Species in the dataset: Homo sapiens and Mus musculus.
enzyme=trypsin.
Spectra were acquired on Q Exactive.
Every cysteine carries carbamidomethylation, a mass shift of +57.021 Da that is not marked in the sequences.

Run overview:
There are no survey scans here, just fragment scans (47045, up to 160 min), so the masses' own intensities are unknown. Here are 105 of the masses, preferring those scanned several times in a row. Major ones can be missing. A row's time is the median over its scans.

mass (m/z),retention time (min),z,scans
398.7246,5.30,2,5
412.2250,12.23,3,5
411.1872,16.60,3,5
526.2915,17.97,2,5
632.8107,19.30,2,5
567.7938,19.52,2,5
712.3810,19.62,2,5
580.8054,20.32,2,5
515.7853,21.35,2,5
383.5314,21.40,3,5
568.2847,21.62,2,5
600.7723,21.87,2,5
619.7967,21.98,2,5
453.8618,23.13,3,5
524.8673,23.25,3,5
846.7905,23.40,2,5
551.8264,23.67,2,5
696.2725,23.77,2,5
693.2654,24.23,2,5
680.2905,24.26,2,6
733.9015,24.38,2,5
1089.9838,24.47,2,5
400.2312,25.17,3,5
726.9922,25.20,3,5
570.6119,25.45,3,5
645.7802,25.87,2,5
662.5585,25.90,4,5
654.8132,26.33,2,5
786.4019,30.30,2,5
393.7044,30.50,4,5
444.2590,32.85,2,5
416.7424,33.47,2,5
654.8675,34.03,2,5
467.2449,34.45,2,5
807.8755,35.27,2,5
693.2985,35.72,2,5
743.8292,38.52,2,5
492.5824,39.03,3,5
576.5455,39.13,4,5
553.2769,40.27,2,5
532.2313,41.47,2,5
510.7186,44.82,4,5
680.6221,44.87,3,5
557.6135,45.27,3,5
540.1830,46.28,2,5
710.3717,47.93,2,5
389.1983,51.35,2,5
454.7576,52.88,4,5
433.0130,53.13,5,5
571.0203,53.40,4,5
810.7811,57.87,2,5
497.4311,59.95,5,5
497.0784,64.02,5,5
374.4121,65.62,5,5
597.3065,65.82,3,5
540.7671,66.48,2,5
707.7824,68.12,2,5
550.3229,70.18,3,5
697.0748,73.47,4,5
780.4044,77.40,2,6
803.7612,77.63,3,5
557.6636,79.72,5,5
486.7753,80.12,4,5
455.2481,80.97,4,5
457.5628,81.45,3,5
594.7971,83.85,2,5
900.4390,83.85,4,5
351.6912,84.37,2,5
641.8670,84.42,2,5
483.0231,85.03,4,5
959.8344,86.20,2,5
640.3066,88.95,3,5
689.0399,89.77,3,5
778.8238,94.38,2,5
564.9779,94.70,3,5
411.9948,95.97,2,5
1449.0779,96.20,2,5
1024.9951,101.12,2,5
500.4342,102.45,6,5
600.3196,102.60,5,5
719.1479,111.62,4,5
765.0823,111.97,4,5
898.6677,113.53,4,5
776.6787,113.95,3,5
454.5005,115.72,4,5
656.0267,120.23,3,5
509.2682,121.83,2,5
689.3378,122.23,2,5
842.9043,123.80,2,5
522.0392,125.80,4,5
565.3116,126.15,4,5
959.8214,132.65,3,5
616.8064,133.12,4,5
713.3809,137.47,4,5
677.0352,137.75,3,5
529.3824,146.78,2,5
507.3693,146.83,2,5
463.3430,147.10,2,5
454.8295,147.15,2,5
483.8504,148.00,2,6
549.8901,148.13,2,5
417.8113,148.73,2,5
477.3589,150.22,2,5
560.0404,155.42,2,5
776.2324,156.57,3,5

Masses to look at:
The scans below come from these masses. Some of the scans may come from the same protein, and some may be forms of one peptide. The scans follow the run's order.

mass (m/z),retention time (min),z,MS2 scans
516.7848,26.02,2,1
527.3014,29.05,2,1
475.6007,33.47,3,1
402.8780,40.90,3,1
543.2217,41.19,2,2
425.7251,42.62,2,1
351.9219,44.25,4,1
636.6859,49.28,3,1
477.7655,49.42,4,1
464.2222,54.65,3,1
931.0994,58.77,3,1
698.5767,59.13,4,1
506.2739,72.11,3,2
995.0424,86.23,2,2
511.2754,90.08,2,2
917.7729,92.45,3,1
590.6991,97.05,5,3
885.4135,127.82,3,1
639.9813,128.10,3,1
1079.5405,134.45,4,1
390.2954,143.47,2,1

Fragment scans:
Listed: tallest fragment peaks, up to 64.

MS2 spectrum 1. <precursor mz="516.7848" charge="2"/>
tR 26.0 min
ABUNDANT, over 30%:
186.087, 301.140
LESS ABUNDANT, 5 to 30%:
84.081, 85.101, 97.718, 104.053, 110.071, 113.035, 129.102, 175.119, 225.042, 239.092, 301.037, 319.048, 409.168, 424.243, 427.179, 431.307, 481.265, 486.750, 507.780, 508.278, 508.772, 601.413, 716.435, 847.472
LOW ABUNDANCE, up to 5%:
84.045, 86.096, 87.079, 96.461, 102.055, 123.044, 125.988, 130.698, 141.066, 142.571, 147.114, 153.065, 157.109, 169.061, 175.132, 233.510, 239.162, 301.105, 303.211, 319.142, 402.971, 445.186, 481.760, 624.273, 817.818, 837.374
Peptide: ANMDGLKKR
ID confidence: confident
Ion assignments: y1 (175.119) | y2 (303.211) | y3 (431.307) | y5 (601.413) | y6 (716.435) | y7 (847.472) | y7++ (424.243) | y8++ (481.265) | b2 (186.087) | y1-H2O (157.109) | b2-NH3 (169.061) | parent-H2O++ (507.780) | parent-NH3++ (508.278) | immonium K-NH3 (84.081) | immonium L/I (86.096) | immonium M (104.053)

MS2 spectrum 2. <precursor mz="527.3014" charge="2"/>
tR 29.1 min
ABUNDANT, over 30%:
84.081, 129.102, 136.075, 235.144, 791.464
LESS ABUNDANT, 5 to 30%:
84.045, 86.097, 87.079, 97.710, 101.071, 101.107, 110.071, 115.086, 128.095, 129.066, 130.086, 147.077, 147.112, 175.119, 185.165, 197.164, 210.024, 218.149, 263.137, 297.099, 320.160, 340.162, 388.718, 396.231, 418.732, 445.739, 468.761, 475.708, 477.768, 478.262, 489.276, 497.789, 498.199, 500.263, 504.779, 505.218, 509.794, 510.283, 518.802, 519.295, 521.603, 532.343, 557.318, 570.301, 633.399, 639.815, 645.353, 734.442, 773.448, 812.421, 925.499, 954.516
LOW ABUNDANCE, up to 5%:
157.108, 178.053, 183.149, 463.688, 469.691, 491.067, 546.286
Peptide: VYGTTGTKVK
ID confidence: confident
Ion assignments: y1 (147.112) | y5 (532.343) | y6 (633.399) | y7 (734.442) | y8 (791.464) | y8++ (396.231) | y9 (954.516) | y9++ (477.768) | b2 (263.137) | b3 (320.160) | y1-H2O (129.102) | y1-NH3 (130.086) | y8-H2O (773.448) | y9-H2O++ (468.761) | b9-NH3++ (445.739) | a2 (235.144) | immonium K-NH3 (84.081) | immonium K (101.107) | immonium Y (136.075)

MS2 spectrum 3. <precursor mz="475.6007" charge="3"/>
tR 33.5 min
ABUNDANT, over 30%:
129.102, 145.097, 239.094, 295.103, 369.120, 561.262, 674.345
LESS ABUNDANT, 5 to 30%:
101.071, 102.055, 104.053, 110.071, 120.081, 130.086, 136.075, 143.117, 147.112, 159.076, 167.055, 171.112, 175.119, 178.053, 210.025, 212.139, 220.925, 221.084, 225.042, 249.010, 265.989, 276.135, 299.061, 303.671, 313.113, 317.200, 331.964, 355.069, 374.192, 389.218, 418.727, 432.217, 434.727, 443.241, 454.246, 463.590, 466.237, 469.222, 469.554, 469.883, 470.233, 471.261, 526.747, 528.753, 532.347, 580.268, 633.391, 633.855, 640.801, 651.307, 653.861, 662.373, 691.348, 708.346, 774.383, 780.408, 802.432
Relative to scan 2, this peptide measures about 371.19 Da heavier. Recurring here: that scan's y1, y5 and y6. Moved by the same mass: scan 2's b3 to 691.348 (b7 here).
Peptide: TGGRVYGTTGTKVK
ID confidence: confident
Ion assignments: y1 (147.112) | y5 (532.347) | y6 (633.391) | y6++ (317.200) | y12++ (633.855) | y13++ (662.373) | b2 (159.076) | b5 (471.261) | b7 (691.348) | y1-H2O (129.102) | y1-NH3 (130.086) | y13-NH3++ (653.861) | b5-NH3 (454.246) | b8-H2O (774.383) | immonium Y (136.075)

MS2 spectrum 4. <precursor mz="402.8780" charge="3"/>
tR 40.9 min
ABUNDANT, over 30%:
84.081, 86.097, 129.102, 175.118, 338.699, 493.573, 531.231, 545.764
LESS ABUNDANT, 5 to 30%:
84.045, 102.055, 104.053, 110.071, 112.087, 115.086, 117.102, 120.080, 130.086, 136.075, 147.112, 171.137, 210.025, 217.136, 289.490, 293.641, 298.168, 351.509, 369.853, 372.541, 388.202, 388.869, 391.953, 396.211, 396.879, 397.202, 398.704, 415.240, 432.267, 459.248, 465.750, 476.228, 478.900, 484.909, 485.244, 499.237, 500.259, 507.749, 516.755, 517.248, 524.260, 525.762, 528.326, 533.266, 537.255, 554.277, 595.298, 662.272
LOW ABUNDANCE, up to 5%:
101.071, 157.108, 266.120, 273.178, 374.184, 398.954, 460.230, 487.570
Peptide: VCRDMITRR
ID confidence: confident
Ion assignments: y1 (175.118) | y3 (432.267) | y4++ (273.178) | y5++ (338.699) | y6++ (396.211) | y8++ (554.277) | y8+++ (369.853) | b4 (531.231) | b4++ (266.120) | b5 (662.272) | b8++ (516.755) | y1-H2O (157.108) | y3-NH3 (415.240) | y4-NH3 (528.326) | y7-NH3++ (465.750) | y8-NH3++ (545.764) | b8-H2O++ (507.749) | parent-NH3+++ (397.202) | immonium L/I (86.097) | immonium M (104.053) | immonium R-NH3 (112.087)

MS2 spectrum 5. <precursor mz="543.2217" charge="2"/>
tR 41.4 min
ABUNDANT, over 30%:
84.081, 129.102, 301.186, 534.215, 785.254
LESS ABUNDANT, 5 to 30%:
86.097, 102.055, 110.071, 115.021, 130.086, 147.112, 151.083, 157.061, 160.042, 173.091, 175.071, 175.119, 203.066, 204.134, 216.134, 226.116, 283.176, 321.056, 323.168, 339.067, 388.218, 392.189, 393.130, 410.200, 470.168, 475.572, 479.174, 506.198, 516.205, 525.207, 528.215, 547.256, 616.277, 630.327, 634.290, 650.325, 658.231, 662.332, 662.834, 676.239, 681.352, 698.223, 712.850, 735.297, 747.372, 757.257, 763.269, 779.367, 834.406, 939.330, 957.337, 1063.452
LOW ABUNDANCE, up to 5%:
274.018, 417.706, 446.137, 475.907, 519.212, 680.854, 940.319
Peptide: not identified

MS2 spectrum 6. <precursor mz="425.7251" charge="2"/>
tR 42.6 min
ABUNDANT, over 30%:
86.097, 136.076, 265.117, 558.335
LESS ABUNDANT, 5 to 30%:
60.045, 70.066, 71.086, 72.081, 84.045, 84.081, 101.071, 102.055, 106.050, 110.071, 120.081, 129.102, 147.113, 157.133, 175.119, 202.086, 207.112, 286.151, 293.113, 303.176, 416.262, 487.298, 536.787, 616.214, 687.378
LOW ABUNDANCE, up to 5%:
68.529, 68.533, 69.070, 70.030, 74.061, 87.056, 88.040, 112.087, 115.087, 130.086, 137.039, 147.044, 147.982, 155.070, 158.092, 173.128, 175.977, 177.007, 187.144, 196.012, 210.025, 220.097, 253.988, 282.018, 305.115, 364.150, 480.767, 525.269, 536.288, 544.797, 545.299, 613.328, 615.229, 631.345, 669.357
Peptide: YEAAIQR
ID confidence: confident
Ion assignments: y1 (175.119) | y2 (303.176) | y3 (416.262) | y4 (487.298) | y5 (558.335) | y6 (687.378) | b2 (293.113) | b3 (364.150) | y1-NH3 (158.092) | y2-NH3 (286.151) | a2 (265.117) | immonium E-H2O (84.045) | immonium L/I (86.097) | immonium Q (101.071) | immonium E (102.055) | immonium R-NH3 (112.087) | immonium Y (136.076)

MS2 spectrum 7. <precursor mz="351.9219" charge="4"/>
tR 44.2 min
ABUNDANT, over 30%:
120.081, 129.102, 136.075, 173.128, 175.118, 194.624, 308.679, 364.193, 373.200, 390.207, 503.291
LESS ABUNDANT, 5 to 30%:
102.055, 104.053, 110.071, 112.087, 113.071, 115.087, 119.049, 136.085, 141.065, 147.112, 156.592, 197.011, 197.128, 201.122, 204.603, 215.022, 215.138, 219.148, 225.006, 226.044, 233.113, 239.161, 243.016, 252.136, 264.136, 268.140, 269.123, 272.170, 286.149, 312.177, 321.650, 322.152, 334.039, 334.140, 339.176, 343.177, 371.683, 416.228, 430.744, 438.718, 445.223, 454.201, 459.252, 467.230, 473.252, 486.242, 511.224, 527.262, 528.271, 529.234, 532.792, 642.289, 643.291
Peptide: ERAN[+0.9840]GMELDGRR
ID confidence: confident
Ion assignments: y1 (175.118) | y3++ (194.624) | y4++ (252.136) | y5++ (308.679) | y6++ (373.200) | y7++ (438.718) | y8++ (467.230) | b2 (286.149) | b5 (529.234) | y4-NH3 (486.242) | y6-H2O++ (364.193) | b2-H2O (268.140) | b2-NH3 (269.123) | b3-H2O (339.176) | b4-H2O (454.201) | b5-H2O (511.224) | a1 (102.055) | immonium M (104.053) | immonium R-NH3 (112.087)

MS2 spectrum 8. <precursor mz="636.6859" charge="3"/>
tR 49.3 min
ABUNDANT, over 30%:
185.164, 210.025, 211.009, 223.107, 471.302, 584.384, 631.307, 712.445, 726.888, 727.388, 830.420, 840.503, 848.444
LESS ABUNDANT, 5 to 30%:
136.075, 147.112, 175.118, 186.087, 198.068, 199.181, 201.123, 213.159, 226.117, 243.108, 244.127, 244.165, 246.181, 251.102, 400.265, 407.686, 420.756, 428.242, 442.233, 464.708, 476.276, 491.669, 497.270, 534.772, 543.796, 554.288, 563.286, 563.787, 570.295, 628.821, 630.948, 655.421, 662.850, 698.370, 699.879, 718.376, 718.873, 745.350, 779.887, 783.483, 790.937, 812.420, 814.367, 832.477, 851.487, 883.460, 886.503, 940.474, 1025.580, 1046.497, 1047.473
Peptide: VIDKGAGGGGAGQGAGALARPK
ID confidence: confident
Ion assignments: y1 (147.112) | y2 (244.165) | y3 (400.265) | y4 (471.302) | y5 (584.384) | y6 (655.421) | y7 (712.445) | y8 (783.483) | y9 (840.503) | y9++ (420.756) | y11 (1025.580) | y16++ (662.850) | y18++ (726.888) | y19++ (790.937) | y20++ (848.444) | b2 (213.159) | b8 (698.370) | b10 (812.420) | b11 (883.460) | b11++ (442.233) | b12 (940.474) | b13++ (534.772) | b14++ (563.286) | y10-NH3++ (476.276) | y18-NH3++ (718.376) | b14-H2O++ (554.288) | a2 (185.164) | internal-GQ (186.087) | internal-GQG (243.108) | internal-DK (244.127) | b14++ M+1 (563.787) | y18-NH3++ M+1 (718.873) | y18++ M+1 (727.388)

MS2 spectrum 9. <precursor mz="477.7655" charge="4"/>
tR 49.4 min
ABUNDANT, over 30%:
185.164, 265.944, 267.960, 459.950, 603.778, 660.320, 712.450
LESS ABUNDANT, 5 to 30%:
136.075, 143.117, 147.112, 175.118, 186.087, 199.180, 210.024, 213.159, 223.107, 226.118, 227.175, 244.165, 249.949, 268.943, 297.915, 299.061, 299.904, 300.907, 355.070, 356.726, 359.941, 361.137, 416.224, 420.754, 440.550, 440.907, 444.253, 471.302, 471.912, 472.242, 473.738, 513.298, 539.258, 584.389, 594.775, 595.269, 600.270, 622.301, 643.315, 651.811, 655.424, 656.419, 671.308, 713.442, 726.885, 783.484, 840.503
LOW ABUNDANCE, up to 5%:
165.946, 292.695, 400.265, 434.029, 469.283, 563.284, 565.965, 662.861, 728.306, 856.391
The same neutral mass as scan 8, at another charge and at about the same time. Recurring here: scan 8's y5, y6, y7, y8, y9, y9++, y16++ and y18++.
Peptide: VIDKGAGGGGAGQGAGALARPK
ID confidence: confident
Ion assignments: y1 (147.112) | y2 (244.165) | y3 (400.265) | y4 (471.302) | y5 (584.389) | y5++ (292.695) | y6 (655.424) | y7 (712.450) | y7++ (356.726) | y8 (783.484) | y9 (840.503) | y9++ (420.754) | y16++ (662.861) | y18++ (726.885) | y20+++ (565.965) | b2 (213.159) | b5 (513.298) | b14++ (563.284) | a2 (185.164) | internal-GAG (186.087)

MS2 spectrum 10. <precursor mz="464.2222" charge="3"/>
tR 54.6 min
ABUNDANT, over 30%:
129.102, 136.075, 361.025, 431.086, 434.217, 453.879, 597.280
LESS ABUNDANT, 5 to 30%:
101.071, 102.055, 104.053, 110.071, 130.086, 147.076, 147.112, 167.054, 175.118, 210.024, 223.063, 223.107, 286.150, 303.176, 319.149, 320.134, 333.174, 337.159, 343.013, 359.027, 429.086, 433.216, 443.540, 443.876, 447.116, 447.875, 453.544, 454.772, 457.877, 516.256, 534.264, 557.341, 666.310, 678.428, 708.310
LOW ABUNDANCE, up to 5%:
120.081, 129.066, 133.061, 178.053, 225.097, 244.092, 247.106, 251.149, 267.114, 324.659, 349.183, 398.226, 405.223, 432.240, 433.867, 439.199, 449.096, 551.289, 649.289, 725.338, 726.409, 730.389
Peptide: QAHLTN[+0.9840]QYMQR
ID confidence: confident
Ion assignments: y1 (175.118) | y2 (303.176) | y3 (434.217) | y4 (597.280) | y5 (725.338) | b3 (337.159) | b5 (551.289) | y2-NH3 (286.150) | y5-NH3 (708.310) | b3-H2O (319.149) | b3-NH3 (320.134) | b4-NH3 (433.216) | b5-NH3 (534.264) | b6-NH3 (649.289) | b6-H2O++ (324.659) | a1 (101.071) | immonium M (104.053) | immonium H (110.071) | immonium Y (136.075)

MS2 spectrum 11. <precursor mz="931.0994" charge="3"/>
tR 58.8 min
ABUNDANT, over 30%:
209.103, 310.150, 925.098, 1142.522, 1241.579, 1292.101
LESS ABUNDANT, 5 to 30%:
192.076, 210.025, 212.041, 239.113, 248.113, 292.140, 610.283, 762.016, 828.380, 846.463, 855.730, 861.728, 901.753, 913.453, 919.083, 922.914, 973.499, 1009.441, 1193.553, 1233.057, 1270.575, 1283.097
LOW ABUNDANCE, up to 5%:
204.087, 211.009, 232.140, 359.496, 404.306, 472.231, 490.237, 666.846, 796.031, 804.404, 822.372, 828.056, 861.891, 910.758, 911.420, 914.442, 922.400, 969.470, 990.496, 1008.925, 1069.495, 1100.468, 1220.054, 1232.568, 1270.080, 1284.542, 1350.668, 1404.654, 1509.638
Peptide: AHTPTPGIYMGRPTHSGGGGGGGGGGGGGGGGR
ID confidence: possible
Ion assignments: y2 (232.140) | y21 (1509.638) | y23++ (861.891) | y25++ (1008.925) | y28++ (1142.522) | y30++ (1241.579) | y31++ (1292.101) | y31+++ (861.728) | b2 (209.103) | b3 (310.150) | b10 (1069.495) | y30-H2O++ (1232.568) | y30-NH3++ (1233.057) | y31-H2O++ (1283.097) | b3-H2O (292.140) | b5-H2O (490.237) | parent-H2O+++ (925.098) | internal-HT (239.113)

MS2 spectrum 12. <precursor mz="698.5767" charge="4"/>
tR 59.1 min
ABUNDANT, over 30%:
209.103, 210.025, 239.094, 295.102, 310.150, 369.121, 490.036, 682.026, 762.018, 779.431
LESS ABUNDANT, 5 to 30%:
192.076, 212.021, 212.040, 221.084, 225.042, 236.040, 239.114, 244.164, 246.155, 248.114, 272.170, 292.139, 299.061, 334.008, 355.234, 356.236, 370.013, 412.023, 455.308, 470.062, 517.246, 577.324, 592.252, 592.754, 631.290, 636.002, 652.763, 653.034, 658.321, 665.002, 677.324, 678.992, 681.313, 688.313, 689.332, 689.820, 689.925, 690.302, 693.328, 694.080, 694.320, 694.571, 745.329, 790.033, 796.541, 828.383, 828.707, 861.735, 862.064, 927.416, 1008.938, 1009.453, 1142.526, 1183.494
Peptide: AHTPTPGIYMGRPTHSGGGGGGGGGGGGGGGGR
ID confidence: probable
Ion assignments: y7 (517.246) | y9 (631.290) | y10 (688.313) | y11 (745.329) | y24++ (927.416) | y25++ (1008.938) | y28++ (1142.526) | y28+++ (762.018) | y31+++ (861.735) | b2 (209.103) | b3 (310.150) | b3-H2O (292.139) | parent-H2O++++ (694.080) | parent-NH3++++ (694.320) | parent-NH3++++ M+1 (694.571) | y31+++ M+1 (862.064)

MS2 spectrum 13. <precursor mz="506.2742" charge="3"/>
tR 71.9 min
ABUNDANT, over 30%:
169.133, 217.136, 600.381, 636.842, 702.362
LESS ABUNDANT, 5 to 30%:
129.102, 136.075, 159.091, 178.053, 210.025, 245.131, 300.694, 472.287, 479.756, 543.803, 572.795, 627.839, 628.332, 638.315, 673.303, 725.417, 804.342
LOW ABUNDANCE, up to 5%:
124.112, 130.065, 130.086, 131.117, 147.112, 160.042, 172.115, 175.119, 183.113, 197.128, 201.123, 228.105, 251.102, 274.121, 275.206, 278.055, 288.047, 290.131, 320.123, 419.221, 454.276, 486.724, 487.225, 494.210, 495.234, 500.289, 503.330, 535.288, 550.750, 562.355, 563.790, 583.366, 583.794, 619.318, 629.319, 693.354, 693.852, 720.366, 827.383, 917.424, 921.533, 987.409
Peptide: IMWSQRDPSLRK
ID confidence: confident
Ion assignments: y1 (147.112) | y4 (503.330) | y5 (600.381) | y5++ (300.694) | y8++ (500.289) | y9++ (543.803) | y10++ (636.842) | y11++ (702.362) | b2 (245.131) | b7 (917.424) | y1-H2O (129.102) | y1-NH3 (130.086) | y9-NH3++ (535.288) | y10-H2O++ (627.839) | y10-NH3++ (628.332) | y11-H2O++ (693.354) | y11-NH3++ (693.852) | a2 (217.136) | internal-SL-H2O (183.113) | internal-SL (201.123) | internal-PSLR (454.276) | internal-SQRD (487.225) | immonium W (159.091)

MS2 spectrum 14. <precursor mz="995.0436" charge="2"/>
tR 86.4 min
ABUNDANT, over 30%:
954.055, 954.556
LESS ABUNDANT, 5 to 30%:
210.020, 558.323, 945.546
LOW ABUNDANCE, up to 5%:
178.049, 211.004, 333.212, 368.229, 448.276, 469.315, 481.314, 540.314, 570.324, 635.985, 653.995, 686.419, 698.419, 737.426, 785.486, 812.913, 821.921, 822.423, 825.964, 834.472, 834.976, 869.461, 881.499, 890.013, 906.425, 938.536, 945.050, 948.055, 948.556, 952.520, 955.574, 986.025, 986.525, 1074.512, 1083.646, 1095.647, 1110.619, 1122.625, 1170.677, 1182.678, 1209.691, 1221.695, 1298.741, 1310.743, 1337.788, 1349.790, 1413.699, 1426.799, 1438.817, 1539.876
Peptide: not identified

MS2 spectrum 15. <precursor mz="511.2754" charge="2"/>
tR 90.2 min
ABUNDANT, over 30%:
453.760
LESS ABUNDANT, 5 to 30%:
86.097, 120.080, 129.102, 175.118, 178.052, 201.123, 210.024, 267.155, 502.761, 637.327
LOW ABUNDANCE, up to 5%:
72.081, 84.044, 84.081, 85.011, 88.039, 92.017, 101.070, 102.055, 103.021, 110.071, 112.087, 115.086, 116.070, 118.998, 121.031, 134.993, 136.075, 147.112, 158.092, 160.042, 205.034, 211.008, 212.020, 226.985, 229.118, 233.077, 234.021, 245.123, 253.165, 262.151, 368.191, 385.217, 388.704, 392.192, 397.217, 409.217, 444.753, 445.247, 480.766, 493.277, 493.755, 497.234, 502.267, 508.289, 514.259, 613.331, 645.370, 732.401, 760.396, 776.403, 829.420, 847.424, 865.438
Peptide: DLREVFSR
ID confidence: confident
Ion assignments: y1 (175.118) | y2 (262.151) | y3 (409.217) | y4 (508.289) | y5 (637.327) | y6++ (397.217) | y7++ (453.760) | b2 (229.118) | b3 (385.217) | b4 (514.259) | b5 (613.331) | b6 (760.396) | b7 (847.424) | y1-NH3 (158.092) | y2-NH3 (245.123) | y3-NH3 (392.192) | y6-NH3 (776.403) | y6-NH3++ (388.704) | y7-H2O++ (444.753) | y7-NH3++ (445.247) | b3-NH3 (368.191) | b4-NH3 (497.234) | b7-H2O (829.420) | a1 (88.039) | a2 (201.123) | a6 (732.401) | parent-H2O++ (502.267) | parent-NH3++ (502.761) | immonium V (72.081) | immonium E-H2O (84.044) | immonium L/I (86.097) | immonium E (102.055) | immonium R-NH3 (112.087) | immonium F (120.080)

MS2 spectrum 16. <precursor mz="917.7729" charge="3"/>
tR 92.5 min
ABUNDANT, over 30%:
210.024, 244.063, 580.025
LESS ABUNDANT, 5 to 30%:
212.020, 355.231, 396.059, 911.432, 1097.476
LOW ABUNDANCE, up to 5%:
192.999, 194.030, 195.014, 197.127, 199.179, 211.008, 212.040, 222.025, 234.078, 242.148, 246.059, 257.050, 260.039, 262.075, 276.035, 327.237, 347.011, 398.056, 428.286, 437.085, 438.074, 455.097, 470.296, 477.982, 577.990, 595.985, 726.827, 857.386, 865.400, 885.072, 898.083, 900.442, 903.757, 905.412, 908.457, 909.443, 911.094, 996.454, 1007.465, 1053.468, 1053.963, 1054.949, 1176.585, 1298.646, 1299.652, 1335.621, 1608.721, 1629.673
Peptide: not identified

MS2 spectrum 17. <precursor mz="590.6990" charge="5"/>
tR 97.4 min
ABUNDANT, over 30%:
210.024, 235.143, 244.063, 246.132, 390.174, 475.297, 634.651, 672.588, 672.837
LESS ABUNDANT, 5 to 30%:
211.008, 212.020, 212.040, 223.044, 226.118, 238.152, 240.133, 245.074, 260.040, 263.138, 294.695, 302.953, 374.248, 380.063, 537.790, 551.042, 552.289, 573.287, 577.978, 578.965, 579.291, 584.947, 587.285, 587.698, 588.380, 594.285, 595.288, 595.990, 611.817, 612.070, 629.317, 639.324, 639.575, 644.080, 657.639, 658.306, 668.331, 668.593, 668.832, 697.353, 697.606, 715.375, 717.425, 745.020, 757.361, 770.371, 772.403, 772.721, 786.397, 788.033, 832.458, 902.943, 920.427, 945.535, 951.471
Peptide: YVDEKDVAKPSEEEQKELDEITAKR
ID confidence: confident
Ion assignments: y3 (374.248) | y4 (475.297) | y4++ (238.152) | y5 (588.380) | y5++ (294.695) | y6 (717.425) | y7 (832.458) | y8 (945.535) | y9++ (537.790) | y15++ (902.943) | y16++ (951.471) | y16+++ (634.651) | y20+++ (772.403) | b2 (263.138) | b8 (920.427) | b10++ (573.287) | b19+++ (745.020) | b20+++ (788.033) | y13-NH3++ (786.397) | a2 (235.143) | parent-NH3^5 (587.285)

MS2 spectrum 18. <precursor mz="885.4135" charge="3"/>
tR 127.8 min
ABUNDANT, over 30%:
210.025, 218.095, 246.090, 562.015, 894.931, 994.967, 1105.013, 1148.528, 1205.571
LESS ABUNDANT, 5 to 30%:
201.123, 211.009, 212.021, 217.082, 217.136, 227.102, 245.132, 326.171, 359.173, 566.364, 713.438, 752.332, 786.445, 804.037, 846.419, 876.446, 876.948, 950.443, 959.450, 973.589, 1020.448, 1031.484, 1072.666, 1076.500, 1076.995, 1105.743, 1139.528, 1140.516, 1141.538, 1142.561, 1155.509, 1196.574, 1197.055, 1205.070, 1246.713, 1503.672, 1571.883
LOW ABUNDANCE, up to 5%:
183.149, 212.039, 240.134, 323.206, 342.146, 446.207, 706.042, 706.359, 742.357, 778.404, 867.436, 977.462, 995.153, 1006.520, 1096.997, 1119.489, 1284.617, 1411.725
Peptide: NMLSGYAEPAHINDFMFEQQRR
ID confidence: confident
Ion assignments: y11++ (742.357) | y14++ (894.931) | y15++ (959.450) | y16++ (994.967) | y17++ (1076.500) | y18++ (1105.013) | y19++ (1148.528) | y20++ (1205.070) | b2 (246.090) | b3 (359.173) | b4 (446.207) | y7-NH3 (977.462) | y15-H2O++ (950.443) | y19-H2O++ (1139.528) | b3-NH3 (342.146) | a2 (218.095) | internal-LS (201.123) | internal-ML-CO (217.136) | internal-EP (227.102) | internal-ML (245.132) | y17++ M+1 (1076.995) | y20++ M+1 (1205.571)

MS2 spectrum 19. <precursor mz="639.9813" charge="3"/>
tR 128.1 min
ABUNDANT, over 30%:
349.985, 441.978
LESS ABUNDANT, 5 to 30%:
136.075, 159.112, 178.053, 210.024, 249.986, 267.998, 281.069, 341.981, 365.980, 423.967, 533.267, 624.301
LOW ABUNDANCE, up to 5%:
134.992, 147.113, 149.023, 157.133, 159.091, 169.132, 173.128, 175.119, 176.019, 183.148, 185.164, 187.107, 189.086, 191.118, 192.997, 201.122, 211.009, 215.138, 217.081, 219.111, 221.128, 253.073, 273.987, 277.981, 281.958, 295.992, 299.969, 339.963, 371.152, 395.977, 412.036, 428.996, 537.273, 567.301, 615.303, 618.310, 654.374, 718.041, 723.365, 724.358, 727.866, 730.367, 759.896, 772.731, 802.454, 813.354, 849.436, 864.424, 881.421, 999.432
Peptide: unassigned

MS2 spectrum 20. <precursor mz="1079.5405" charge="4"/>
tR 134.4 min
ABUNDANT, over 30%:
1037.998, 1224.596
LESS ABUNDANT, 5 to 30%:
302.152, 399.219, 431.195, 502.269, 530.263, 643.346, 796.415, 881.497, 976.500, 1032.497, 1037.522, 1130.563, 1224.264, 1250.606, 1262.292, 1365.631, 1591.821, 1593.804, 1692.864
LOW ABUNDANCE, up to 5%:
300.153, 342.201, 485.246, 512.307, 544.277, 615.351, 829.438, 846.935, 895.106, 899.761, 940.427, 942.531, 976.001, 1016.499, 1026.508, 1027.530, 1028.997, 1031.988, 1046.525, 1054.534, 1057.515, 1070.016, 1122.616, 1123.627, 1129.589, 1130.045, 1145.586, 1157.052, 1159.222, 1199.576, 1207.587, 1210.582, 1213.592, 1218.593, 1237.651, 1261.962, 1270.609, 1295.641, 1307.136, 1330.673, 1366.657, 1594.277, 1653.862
Peptide: MGLEVIPVTSTTNKITAEDCTMEVTPGAEIQDGRFNLFK selected as M+2
ID confidence: probable
Ion assignments: y7 (881.497) | y14 (1591.821) | y14++ (796.415) | y15 (1692.864) | y15++ (846.935) | y18++ (1026.508) | y20++ (1157.052) | y33+++ (1224.264) | y34+++ (1261.962) | b3 (302.152) | b4 (431.195) | b5 (530.263) | b6 (643.346) | a5 (502.269) | a6 (615.351) | internal-GLE (300.153) | internal-LEV (342.201) | internal-GLEV (399.219) | y33+++ M+1 (1224.596) | y34+++ M+1 (1262.292)

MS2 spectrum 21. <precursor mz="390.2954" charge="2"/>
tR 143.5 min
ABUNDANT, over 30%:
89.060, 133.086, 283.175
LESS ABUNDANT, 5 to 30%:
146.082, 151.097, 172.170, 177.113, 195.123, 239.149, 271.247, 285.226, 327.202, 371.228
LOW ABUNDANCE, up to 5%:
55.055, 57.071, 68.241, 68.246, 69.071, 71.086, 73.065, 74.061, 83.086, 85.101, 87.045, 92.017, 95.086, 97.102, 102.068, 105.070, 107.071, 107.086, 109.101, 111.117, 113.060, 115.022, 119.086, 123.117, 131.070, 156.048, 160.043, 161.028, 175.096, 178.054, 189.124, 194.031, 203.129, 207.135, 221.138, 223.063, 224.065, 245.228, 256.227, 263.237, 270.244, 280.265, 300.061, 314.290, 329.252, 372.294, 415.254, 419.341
Peptide: no reliable match

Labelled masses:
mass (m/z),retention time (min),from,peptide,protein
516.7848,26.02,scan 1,ANMDGLKKR,SRP14
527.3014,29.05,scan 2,VYGTTGTKVK,FIP1L1
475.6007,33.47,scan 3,TGGRVYGTTGTKVK,FIP1L1
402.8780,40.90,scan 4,VCRDMITRR,PABPC1 (or a close relative)
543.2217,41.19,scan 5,unlabelled,-
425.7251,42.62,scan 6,YEAAIQR,MAP7D1
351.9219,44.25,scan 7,ERAN[+0.9840]GMELDGRR,TRA2A (or a close relative)
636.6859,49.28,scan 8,VIDKGAGGGGAGQGAGALARPK,CBX6
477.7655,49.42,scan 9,VIDKGAGGGGAGQGAGALARPK,CBX6
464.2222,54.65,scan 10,QAHLTN[+0.9840]QYMQR,PABPC1
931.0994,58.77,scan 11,AHTPTPGIYMGRPTHSGGGGGGGGGGGGGGGGR (uncertain),"TRA2A, if the peptide is right"
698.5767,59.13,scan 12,AHTPTPGIYMGRPTHSGGGGGGGGGGGGGGGGR,TRA2A
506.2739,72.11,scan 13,IMWSQRDPSLRK,PABPC1 (or a close relative)
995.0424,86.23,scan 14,unlabelled,-
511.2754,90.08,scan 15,DLREVFSR,TRA2A
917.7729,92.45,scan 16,unlabelled,-
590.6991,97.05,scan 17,YVDEKDVAKPSEEEQKELDEITAKR,CDC40
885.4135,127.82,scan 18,NMLSGYAEPAHINDFMFEQQRR,CDC40
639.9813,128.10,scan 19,unlabelled,-
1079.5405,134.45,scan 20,MGLEVIPVTSTTNKITAEDCTMEVTPGAEIQDGRFNLFK selected as M+2,FIP1L1
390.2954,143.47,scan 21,unlabelled,-

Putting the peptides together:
- Scans 2, 3 and 20: 3 peptides of Pre-mRNA 3'-end-processing factor FIP1 (FIP1L1, Q6UN15). These scans cover residues 124-137 and 197-235 of its 594 residues.
- Scans 4, 10 and 13: 3 peptides of Polyadenylate-binding protein 1 (PABPC1, P11940). These scans cover residues 42-50, 84-95 and 375-385 of its 636 residues. 2 of the peptides could also come from a close relative.
- Scans 7, 12 and 15: 3 peptides of Transformer-2 protein homolog alpha (TRA2A, Q13595). These scans cover residues 134-141, 178-189 and 200-232 of its 282 residues. 1 of the peptides could also come from a close relative. Scan 11 may belong here too.
- Scans 17 and 18: 2 peptides of Pre-mRNA-processing factor 17 (CDC40, O60508). These scans cover residues 109-130 and 199-223 of its 579 residues.